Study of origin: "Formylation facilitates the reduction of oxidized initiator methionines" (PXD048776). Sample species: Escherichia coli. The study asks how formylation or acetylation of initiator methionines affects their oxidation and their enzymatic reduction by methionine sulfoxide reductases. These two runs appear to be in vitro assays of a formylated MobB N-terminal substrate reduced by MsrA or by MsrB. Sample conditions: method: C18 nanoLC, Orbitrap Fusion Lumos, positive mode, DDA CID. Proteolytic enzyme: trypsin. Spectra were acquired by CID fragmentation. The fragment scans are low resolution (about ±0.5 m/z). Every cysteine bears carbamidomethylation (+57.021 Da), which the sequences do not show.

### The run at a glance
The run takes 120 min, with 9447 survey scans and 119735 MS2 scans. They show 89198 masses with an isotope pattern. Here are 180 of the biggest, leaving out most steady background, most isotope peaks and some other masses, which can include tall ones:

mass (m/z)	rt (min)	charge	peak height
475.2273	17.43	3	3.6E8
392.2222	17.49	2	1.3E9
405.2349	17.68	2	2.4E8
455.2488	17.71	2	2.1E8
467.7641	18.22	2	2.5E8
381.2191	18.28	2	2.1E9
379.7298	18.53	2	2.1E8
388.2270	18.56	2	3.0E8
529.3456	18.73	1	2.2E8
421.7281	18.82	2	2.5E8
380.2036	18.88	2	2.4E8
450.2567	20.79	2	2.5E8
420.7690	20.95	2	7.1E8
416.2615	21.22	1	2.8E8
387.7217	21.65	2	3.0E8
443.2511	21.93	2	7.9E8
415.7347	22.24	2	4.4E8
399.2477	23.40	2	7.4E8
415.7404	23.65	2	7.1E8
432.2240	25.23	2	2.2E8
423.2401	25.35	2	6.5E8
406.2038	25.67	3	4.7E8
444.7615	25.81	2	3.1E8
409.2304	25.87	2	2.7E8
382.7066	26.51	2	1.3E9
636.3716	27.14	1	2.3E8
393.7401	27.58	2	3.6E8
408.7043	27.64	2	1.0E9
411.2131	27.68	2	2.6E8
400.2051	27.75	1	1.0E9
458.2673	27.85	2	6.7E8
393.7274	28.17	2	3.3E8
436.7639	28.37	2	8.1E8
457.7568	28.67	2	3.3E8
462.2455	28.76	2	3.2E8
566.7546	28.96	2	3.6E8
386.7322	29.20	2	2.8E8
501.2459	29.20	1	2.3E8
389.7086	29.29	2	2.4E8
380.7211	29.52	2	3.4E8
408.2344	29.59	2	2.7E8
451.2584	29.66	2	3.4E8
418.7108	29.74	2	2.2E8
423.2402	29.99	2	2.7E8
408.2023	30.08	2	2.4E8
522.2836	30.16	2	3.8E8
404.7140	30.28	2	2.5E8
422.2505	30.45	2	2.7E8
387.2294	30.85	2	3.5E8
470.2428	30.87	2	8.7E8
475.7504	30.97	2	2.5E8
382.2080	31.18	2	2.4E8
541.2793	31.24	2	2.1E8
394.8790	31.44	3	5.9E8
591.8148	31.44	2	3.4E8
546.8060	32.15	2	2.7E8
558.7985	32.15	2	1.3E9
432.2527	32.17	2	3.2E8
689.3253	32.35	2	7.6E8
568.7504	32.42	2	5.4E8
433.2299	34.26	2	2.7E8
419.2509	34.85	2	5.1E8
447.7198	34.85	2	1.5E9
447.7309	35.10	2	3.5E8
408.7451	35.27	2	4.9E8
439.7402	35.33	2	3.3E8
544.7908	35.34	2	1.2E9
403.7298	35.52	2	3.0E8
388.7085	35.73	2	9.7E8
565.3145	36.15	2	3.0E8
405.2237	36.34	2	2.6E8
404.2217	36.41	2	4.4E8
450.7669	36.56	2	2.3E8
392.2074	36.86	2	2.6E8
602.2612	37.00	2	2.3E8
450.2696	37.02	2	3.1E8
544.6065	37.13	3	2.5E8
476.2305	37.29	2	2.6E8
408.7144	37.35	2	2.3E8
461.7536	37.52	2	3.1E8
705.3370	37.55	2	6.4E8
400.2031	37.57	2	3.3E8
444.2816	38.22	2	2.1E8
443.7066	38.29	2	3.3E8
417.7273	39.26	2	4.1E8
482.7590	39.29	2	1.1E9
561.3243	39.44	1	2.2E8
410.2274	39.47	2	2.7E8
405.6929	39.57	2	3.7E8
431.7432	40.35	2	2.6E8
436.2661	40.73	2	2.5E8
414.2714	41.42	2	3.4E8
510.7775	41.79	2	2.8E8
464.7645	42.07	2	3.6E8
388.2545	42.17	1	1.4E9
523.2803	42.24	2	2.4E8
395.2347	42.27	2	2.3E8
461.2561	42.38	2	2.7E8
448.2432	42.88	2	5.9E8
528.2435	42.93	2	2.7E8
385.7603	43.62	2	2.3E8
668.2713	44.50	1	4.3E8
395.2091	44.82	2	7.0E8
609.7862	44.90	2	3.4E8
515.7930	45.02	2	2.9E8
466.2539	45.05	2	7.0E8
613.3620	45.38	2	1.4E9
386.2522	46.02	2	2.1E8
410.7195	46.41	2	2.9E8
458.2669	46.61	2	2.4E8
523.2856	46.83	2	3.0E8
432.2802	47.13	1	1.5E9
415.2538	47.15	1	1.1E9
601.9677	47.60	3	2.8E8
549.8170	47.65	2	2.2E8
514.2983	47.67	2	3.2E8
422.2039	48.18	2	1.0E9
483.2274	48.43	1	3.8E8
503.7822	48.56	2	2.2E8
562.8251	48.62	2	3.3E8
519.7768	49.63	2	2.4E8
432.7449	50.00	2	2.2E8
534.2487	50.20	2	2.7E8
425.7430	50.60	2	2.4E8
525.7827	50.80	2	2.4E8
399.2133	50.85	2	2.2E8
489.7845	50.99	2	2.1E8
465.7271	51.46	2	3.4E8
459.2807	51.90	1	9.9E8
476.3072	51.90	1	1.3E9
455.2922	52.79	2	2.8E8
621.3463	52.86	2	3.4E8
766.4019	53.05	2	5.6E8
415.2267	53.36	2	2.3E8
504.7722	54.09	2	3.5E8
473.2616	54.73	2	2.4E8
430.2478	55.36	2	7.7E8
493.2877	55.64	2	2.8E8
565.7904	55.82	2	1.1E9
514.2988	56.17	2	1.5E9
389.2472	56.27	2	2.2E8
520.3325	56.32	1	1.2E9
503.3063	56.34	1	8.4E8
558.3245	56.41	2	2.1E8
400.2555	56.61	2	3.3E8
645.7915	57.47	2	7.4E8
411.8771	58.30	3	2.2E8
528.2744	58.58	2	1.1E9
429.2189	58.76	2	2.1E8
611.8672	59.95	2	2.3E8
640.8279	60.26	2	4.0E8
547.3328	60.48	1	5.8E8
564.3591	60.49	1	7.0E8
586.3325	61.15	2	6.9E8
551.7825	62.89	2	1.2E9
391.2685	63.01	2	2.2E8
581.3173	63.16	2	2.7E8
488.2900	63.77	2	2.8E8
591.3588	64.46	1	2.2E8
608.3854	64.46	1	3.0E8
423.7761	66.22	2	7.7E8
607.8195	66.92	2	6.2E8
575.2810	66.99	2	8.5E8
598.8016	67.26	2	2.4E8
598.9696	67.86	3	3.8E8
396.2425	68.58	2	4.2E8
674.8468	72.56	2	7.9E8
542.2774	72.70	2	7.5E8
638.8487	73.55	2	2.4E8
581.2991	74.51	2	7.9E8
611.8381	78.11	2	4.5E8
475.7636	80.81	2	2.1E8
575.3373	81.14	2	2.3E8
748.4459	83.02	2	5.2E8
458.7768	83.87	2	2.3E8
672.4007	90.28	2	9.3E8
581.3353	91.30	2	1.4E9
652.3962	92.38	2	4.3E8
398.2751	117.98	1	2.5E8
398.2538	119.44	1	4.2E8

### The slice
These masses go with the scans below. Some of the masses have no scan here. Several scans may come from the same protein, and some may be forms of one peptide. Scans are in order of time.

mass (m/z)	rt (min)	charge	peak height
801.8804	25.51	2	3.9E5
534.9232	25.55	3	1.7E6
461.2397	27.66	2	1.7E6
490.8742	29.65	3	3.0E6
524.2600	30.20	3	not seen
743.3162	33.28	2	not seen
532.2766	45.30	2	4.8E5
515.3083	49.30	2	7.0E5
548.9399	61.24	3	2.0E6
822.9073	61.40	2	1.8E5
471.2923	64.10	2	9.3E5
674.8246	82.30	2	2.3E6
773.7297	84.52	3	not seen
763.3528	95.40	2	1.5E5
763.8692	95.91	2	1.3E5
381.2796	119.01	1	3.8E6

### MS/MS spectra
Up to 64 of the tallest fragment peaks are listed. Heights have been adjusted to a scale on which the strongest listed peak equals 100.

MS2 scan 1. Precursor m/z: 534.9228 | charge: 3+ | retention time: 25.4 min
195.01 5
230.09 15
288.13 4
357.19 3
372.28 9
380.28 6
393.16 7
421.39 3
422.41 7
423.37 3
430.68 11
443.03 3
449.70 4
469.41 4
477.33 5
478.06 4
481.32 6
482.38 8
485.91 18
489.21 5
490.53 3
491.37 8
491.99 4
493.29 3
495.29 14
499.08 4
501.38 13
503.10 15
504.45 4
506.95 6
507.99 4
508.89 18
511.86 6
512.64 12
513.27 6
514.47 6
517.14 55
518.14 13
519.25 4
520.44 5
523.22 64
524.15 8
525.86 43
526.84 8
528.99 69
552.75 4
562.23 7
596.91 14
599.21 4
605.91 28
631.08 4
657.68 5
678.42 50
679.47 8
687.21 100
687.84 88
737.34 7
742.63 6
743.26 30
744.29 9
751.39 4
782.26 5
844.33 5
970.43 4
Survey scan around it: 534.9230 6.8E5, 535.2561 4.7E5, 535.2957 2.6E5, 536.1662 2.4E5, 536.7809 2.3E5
Peak labels:
230.09	b2
380.28	b7++
393.16	b3
430.68	b8++
491.37	y8++
495.29	y13-H2O+++
501.38	y13+++
517.14	y4
518.14	y4 isotope
528.99	parent-H2O+++
562.23	y10++
596.91	y11-H2O++
605.91	y11++
678.42	y12-H2O++
687.21	y12++
743.26	y6
744.29	y6 isotope
751.39	y13++
844.33	y7
Assignment: TQM(diox)SAAHTPEQITR
Match probability: 90%
Next best: none
Source protein: 2-amino-3-ketobutyrate coenzyme A ligase (kbl, P0AB78)

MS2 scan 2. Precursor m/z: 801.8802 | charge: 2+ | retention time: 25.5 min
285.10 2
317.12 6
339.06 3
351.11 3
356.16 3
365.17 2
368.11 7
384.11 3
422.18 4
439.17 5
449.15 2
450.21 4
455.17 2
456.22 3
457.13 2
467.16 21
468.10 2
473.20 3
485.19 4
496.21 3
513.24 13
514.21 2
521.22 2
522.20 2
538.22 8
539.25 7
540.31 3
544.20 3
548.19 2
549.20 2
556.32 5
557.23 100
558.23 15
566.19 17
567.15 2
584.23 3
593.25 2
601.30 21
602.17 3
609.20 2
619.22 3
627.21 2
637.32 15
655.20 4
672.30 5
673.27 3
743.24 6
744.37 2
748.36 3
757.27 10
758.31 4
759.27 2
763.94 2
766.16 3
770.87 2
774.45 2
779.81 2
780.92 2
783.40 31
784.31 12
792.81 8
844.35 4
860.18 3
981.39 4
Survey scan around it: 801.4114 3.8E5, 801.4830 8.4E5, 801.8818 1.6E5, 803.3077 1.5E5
Peak labels:
365.17	a3
743.24	y6
744.37	y6 isotope
844.35	y7
860.18	b8
981.39	y8
Assignment: TQM(diox)SAAHTPEQITR
Match probability: 25%
Next best: none
Source protein: 2-amino-3-ketobutyrate coenzyme A ligase (kbl, P0AB78), if the peptide is right

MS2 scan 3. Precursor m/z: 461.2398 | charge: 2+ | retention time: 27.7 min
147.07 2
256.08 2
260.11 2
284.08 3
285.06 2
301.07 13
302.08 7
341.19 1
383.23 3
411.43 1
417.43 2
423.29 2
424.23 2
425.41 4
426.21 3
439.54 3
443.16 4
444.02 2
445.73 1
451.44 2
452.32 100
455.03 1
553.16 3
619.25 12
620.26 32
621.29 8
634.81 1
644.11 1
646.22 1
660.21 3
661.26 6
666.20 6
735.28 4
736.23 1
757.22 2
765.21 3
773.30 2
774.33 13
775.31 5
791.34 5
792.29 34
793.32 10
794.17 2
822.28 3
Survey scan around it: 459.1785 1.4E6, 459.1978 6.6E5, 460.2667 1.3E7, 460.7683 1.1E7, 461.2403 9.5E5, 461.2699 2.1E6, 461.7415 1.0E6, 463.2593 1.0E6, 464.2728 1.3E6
Peak labels:
147.07	y1
383.23	y6++
452.32	parent-H2O++
553.16	y4
660.21	b6
666.20	y5
765.21	y6
775.31	b7
822.28	y7
Assignment: VGVIM(diox)QDK
Match probability: 75%
Next best: none
Source protein: Cell division coordinator CpoB (cpoB, P45955), if the peptide is right

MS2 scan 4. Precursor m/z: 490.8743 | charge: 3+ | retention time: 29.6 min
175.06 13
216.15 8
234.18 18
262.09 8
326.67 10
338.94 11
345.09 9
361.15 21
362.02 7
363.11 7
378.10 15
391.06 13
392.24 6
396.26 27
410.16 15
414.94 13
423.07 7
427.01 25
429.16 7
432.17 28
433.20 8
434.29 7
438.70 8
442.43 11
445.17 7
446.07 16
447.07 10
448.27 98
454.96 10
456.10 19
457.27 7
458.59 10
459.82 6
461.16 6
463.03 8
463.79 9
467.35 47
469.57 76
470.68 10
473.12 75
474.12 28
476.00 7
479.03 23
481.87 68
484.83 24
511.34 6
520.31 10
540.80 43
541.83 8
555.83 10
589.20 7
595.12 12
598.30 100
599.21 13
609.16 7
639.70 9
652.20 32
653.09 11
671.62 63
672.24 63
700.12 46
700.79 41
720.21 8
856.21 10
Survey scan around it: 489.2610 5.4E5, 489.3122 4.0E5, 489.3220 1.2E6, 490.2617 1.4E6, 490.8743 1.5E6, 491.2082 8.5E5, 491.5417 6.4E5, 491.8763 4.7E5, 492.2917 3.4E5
Peak labels:
175.06	y1
326.67	y6++
361.15	y3
362.02	y3 isotope
363.11	a4
391.06	b4
410.16	b8++
429.16	y8++
432.17	y4
433.20	y4 isotope
438.70	b9++
448.27	y12+++
467.35	y13+++
484.83	parent-H2O+++
520.31	b10++
540.80	y10++
555.83	b11++
589.20	y11-H2O++
595.12	y5
598.30	y11++
639.70	b13-H2O++
652.20	y6
653.09	y6 isotope
671.62	y12++
700.12	y13++
856.21	y8
Assignment: AGM(ox)DSHGFGM(diox)ASVR
Match probability: 90%
Next best: none
Source protein: 2-amino-3-ketobutyrate coenzyme A ligase (kbl, P0AB78)

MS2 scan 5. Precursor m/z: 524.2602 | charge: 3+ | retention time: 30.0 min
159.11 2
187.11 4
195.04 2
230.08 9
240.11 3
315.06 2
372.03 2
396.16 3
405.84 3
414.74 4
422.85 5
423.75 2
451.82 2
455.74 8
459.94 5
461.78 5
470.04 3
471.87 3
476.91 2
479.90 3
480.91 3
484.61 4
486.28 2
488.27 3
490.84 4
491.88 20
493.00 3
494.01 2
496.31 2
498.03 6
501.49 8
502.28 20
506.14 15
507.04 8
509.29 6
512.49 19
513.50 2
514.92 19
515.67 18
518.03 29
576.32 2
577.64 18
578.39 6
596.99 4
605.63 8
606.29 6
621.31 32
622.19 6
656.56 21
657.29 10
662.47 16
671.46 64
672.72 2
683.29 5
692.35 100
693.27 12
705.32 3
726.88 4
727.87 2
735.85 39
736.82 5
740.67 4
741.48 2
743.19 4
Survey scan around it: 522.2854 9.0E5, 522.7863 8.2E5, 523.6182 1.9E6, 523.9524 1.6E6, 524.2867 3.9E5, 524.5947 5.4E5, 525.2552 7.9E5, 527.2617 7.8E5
Against scan 1, the neutral mass is about 31.99 Da lighter. Recurring here: scan 1's b2. Shifted by that mass, divided by the ion's charge: that scan's y12++ to 671.46, y13++ to 735.85.
Peak labels:
230.08	b2
502.28	b5-NH3
662.47	y12-H2O++
671.46	y12++
735.85	y13++
Assignment: TQMSAAHTPEQITR
Match probability: 85%
Next best: none
Source protein: 2-amino-3-ketobutyrate coenzyme A ligase (kbl, P0AB78)

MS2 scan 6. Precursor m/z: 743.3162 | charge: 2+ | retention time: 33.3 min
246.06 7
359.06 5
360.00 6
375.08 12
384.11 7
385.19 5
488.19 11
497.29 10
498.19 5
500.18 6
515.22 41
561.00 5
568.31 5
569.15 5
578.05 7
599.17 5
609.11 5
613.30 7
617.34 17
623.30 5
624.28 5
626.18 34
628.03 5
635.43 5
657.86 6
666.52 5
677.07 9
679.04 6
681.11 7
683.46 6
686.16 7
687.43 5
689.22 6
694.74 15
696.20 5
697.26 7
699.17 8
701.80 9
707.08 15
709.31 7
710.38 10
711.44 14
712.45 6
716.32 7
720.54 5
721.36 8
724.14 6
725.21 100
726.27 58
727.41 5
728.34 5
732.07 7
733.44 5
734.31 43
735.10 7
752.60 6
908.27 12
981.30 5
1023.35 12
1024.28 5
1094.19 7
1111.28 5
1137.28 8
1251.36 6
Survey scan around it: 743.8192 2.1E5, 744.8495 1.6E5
Peak labels:
246.06	y2
375.08	y3
488.19	y4
561.00	b5-NH3
569.15	y9++
578.05	b5
599.17	y5-H2O
617.34	y5 or y10-H2O++
626.18	y10++
724.14	b6-NH3
728.34	y6-NH3
734.31	parent-H2O++
908.27	y7
981.30	b8-NH3
1023.35	y8
1024.28	y8 isotope
1111.28	b9
1251.36	y10
Assignment: YANNDM(diox)QELEAR
Match probability: 90%
Next best: none
Source protein: 2-amino-3-ketobutyrate coenzyme A ligase (kbl, P0AB78)

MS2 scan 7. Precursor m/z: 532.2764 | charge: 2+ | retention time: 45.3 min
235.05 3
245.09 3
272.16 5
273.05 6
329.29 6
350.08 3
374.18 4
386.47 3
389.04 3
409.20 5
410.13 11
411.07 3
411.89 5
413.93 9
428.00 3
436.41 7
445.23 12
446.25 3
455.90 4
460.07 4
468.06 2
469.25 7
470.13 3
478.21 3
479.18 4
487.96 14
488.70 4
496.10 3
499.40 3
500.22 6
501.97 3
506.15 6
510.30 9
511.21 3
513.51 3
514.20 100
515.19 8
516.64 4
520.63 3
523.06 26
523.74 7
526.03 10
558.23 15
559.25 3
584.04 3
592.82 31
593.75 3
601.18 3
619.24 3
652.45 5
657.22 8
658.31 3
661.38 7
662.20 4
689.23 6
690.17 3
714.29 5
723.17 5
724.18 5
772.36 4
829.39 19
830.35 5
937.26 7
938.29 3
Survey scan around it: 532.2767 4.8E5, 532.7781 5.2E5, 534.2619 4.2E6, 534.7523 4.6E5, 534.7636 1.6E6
Peak labels:
235.05	b2
350.08	b3
374.18	y3
389.04	b4-H2O
445.23	y4
446.25	y4 isotope
487.96	b5-H2O
506.15	b5
523.06	parent-H2O++
558.23	y5
559.25	y5 isotope
601.18	b6-H2O
619.24	b6
657.22	y6
658.31	y6 isotope
714.29	y7
829.39	y8
830.35	y8 isotope
Assignment: SM(ox)DGVIANLK
Match probability: 99%
Next best: none
Source protein: 2-amino-3-ketobutyrate coenzyme A ligase (kbl, P0AB78)

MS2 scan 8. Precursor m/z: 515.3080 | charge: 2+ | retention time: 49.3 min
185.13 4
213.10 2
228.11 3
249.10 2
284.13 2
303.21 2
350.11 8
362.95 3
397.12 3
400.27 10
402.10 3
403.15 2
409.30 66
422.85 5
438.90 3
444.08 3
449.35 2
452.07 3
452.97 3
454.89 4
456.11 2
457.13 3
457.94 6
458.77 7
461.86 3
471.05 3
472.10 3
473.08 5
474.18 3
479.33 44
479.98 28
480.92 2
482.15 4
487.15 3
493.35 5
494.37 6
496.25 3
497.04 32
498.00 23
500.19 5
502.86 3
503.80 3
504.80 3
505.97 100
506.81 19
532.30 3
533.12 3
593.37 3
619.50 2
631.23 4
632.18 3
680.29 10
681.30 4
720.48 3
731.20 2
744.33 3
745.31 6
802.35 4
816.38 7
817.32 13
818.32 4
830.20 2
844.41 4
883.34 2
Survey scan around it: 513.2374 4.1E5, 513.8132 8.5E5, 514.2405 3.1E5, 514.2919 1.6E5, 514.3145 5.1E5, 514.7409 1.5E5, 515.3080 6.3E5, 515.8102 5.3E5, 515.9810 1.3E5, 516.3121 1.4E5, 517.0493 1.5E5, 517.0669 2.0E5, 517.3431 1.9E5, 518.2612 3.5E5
Peak labels:
185.13	a2
213.10	b2
350.11	b3
400.27	y7-H2O++
409.30	y7++
505.97	parent-H2O++
593.37	y5
680.29	y6
681.30	y6 isotope
817.32	y7
818.32	y7 isotope
883.34	b8
Assignment: LVHSVSFLK
Match probability: 98%
Next best: none
Source protein: Sodium/glutamate symporter (gltS, P0AER8)

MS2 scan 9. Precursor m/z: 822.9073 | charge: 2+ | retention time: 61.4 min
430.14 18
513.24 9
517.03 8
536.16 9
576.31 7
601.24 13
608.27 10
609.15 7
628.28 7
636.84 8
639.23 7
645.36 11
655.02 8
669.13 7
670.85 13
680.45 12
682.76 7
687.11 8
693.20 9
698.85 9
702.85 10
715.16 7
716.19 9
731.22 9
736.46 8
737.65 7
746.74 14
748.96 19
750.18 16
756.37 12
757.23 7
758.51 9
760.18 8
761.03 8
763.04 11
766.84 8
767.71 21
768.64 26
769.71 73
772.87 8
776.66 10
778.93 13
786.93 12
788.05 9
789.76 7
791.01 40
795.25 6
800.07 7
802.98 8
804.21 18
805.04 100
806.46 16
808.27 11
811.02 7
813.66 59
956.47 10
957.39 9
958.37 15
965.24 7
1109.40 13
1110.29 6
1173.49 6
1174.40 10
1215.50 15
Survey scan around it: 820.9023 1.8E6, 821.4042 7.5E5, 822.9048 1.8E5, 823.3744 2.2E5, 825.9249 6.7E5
Peak labels:
430.14	y4
536.16	b4
680.45	y6
795.25	y7
813.66	parent-H2O++
965.24	b8
1109.40	y10
1110.29	y10 isotope
1215.50	b10
Assignment: M(ox)FQLSVQDIHPGEK
Match probability: 90%
Next best: none
Source protein: Multiphosphoryl transfer protein (fruB, P69812)

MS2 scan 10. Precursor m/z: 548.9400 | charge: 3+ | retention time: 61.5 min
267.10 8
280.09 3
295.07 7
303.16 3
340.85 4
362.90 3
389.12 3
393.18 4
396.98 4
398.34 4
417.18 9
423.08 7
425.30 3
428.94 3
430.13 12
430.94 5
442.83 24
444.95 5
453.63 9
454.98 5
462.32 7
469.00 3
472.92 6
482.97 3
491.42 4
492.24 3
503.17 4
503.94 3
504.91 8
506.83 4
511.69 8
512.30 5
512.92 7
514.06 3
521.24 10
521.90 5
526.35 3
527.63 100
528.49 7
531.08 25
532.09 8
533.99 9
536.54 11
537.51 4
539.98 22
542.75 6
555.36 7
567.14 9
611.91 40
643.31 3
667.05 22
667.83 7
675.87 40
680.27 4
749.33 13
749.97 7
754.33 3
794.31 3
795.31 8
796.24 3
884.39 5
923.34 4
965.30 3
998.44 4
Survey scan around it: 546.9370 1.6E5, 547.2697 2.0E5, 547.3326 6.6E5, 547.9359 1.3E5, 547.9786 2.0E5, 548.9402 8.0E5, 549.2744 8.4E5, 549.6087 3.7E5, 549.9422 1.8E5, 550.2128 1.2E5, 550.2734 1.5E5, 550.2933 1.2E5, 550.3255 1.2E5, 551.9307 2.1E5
Same neutral mass as scan 9, in a different charge state and at about the same time. The peaks in common include scan 9's b8, y4, y6 and y7.
Peak labels:
267.10	a2
295.07	b2
417.18	b7-H2O++ or b7-NH3++
423.08	b3
430.13	y4
453.63	y8-NH3++ or y8-H2O++
462.32	y8++
511.69	y9++
539.98	b9++
555.36	y10++
567.14	y5
611.91	y11++
675.87	y12++
680.27	y6
749.33	y13++
795.31	y7
796.24	y7 isotope
923.34	y8
965.30	b8
Assignment: M(ox)FQLSVQDIHPGEK
Match probability: 99%
Next best: none
Source protein: Multiphosphoryl transfer protein (fruB, P69812)

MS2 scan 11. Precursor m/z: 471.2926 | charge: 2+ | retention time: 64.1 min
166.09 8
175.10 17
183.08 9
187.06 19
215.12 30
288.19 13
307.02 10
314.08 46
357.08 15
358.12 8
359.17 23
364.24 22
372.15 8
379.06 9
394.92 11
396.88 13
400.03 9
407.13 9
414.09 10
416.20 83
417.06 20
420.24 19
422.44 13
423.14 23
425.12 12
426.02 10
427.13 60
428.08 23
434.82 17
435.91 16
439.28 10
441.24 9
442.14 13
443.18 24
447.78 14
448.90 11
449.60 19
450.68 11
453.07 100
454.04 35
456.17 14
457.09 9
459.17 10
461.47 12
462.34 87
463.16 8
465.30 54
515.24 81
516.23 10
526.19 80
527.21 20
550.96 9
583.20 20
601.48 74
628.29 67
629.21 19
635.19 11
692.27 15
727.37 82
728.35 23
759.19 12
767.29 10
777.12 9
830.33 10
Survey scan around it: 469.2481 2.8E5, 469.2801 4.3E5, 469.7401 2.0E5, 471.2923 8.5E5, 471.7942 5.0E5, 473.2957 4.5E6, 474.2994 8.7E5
Peak labels:
175.10	y1
187.06	a2
215.12	b2
288.19	y2
314.08	b3
359.17	y3
364.24	y7++
416.20	y4
417.06	y4 isotope
427.13	b4
428.08	b4 isotope
462.34	parent-H2O++
515.24	y5
516.23	y5 isotope
526.19	b5
527.21	b5 isotope
583.20	b6
628.29	y6
629.21	y6 isotope
727.37	y7
728.35	y7 isotope
767.29	b8
Assignment: DVVIVGALR
Match probability: 99%
Next best: none
Source protein: Probable acetyl-CoA acetyltransferase (yqeF, Q46939)

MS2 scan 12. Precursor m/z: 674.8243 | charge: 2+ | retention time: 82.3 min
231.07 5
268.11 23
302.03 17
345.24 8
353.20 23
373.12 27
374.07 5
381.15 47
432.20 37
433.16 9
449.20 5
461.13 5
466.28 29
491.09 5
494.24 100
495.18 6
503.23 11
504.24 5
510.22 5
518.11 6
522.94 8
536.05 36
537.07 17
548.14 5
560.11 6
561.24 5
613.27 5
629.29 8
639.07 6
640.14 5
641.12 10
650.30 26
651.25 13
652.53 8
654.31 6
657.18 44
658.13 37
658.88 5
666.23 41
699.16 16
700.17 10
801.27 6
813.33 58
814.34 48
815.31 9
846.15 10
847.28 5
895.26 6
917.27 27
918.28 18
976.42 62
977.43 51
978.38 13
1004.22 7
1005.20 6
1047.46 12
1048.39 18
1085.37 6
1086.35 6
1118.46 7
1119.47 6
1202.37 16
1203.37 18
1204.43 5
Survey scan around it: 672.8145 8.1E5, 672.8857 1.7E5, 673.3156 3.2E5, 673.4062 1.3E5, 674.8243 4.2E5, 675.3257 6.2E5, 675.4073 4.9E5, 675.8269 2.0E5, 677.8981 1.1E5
Peak labels:
231.07	b2
302.03	b3
345.24	y3
373.12	b4
374.07	b4 isotope
432.20	y4
433.16	y4 isotope
503.23	y5
504.24	y5 isotope
518.11	b5-H2O
536.05	b5
650.30	y6
651.25	y6 isotope
699.16	b6
813.33	y7
846.15	b7
847.28	b7 isotope
917.27	b8
918.28	b8 isotope
976.42	y8
1004.22	b9
1047.46	y9
1085.37	b10-H2O
1086.35	b10-NH3
1118.46	y10
1119.47	y10 isotope
1202.37	b11
Assignment: DDAAYYFASVVK
Match probability: 99%
Next best: none
Source protein: Cell division coordinator CpoB (cpoB, P45955)

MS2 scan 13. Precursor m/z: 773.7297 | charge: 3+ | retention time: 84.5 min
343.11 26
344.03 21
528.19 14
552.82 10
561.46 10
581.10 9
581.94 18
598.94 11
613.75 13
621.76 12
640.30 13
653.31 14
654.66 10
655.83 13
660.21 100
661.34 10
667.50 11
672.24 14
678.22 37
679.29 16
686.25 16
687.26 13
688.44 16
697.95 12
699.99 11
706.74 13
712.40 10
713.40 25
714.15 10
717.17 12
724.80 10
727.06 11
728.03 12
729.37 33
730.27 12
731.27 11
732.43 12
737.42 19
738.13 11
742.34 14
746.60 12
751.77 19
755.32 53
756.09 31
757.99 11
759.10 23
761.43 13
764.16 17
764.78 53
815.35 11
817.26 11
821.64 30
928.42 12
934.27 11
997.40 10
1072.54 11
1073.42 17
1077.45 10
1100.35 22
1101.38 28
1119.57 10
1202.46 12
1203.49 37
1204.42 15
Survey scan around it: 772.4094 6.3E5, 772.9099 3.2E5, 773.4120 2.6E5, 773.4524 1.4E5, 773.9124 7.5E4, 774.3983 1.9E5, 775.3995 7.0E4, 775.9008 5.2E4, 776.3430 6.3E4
Peak labels:
653.31	b7
660.21	y6-H2O
661.34	y6-H2O isotope
678.22	y6
679.29	y6 isotope
821.64	b17++
997.40	y9
Assignment: QVAAALVQAGNVAEGYVN(deam)GM(ox)LAR
Match probability: 30%
Next best: none
Source protein: Multiphosphoryl transfer protein (fruB, P69812), if the peptide is right

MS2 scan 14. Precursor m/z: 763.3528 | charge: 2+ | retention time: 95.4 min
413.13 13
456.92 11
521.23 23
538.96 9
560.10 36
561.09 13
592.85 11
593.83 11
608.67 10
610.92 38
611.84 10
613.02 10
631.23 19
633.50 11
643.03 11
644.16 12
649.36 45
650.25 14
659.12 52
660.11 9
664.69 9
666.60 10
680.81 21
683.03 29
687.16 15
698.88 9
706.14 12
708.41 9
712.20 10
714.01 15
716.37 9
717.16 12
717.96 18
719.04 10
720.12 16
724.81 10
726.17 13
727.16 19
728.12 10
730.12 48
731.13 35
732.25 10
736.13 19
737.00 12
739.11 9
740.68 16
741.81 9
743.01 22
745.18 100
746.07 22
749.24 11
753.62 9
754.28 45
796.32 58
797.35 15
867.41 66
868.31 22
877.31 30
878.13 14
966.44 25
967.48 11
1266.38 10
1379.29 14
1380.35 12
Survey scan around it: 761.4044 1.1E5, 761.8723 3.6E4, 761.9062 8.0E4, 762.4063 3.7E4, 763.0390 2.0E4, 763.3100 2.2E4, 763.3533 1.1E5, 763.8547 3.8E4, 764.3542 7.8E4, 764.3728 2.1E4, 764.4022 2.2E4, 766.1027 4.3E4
Peak labels:
413.13	b4
521.23	y4
560.10	b5
561.09	b5 isotope
592.85	y10++
649.36	y5
650.25	y5 isotope
659.12	b6
660.11	b6 isotope
712.20	b7-H2O
730.12	b7
754.28	parent-H2O++
796.32	y6
797.35	y6 isotope
867.41	y7
868.31	y7 isotope
877.31	b8
878.13	b8 isotope
966.44	y8
967.48	y8 isotope
1266.38	b11
Assignment: (pyro)-QDDAM(ox)VAFQNFIK
Match probability: 99%
Next best: none
Source protein: Cell division coordinator CpoB (cpoB, P45955)

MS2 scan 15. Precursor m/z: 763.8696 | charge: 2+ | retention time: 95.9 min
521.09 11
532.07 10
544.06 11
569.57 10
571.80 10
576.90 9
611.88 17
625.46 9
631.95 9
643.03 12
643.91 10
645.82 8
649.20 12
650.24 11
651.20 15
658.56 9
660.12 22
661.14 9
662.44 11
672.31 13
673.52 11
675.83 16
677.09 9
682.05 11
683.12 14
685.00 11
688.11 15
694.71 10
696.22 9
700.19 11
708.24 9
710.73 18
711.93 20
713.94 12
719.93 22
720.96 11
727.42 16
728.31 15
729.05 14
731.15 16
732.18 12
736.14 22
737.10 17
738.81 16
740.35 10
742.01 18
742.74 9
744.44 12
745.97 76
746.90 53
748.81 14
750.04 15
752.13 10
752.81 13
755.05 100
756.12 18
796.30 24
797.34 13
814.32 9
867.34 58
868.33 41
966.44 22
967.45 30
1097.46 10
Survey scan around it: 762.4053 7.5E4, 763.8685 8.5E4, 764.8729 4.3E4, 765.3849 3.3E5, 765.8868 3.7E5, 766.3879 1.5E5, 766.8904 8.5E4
Against scan 14, the neutral mass is about 1.03 Da heavier. Shared peaks include that scan's y5, y6, y7 and y8.
Peak labels:
544.06	b5-NH3
649.20	y5
660.12	b6
661.14	b6 isotope
731.15	b7
755.05	parent-H2O++
796.30	y6
797.34	y6 isotope
867.34	y7
868.33	y7 isotope
966.44	y8
1097.46	y9
Assignment: QDDAMVAFQNFIK
Match probability: 99%
Next best: none
Source protein: Cell division coordinator CpoB (cpoB, P45955)

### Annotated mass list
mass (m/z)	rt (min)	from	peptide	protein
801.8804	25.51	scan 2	TQM(diox)SAAHTPEQITR (only a guess)	kbl, if the peptide is right
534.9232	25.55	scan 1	TQM(diox)SAAHTPEQITR	kbl
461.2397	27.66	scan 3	VGVIM(diox)QDK (uncertain)	cpoB, if the peptide is right
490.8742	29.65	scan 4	AGM(ox)DSHGFGM(diox)ASVR	kbl
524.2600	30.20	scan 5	TQMSAAHTPEQITR	kbl
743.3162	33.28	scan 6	YANNDM(diox)QELEAR	kbl
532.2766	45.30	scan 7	SM(ox)DGVIANLK	kbl
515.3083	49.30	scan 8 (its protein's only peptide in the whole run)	LVHSVSFLK	gltS (rests on one peptide)
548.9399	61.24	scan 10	M(ox)FQLSVQDIHPGEK	fruB
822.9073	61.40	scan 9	M(ox)FQLSVQDIHPGEK	fruB
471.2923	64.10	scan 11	DVVIVGALR	yqeF
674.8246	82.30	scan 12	DDAAYYFASVVK	cpoB
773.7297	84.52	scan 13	QVAAALVQAGNVAEGYVN(deam)GM(ox)LAR (only a guess)	fruB, if the peptide is right
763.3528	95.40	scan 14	(pyro)-QDDAM(ox)VAFQNFIK	cpoB
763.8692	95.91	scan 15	QDDAMVAFQNFIK	cpoB
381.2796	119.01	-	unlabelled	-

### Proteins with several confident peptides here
- Scans 1, 4, 5, 6 and 7: 4 peptides of 2-amino-3-ketobutyrate coenzyme A ligase (kbl, P0AB78). These scans cover residues 67-80, 153-164, 185-194 and 369-382 of its 398 residues. Scan 2 may belong here too.
- Scans 12, 14 and 15: 2 peptides of Cell division coordinator CpoB (cpoB, P45955). These scans cover residues 159-171 and 197-208 of its 263 residues. Scan 3 may belong here too.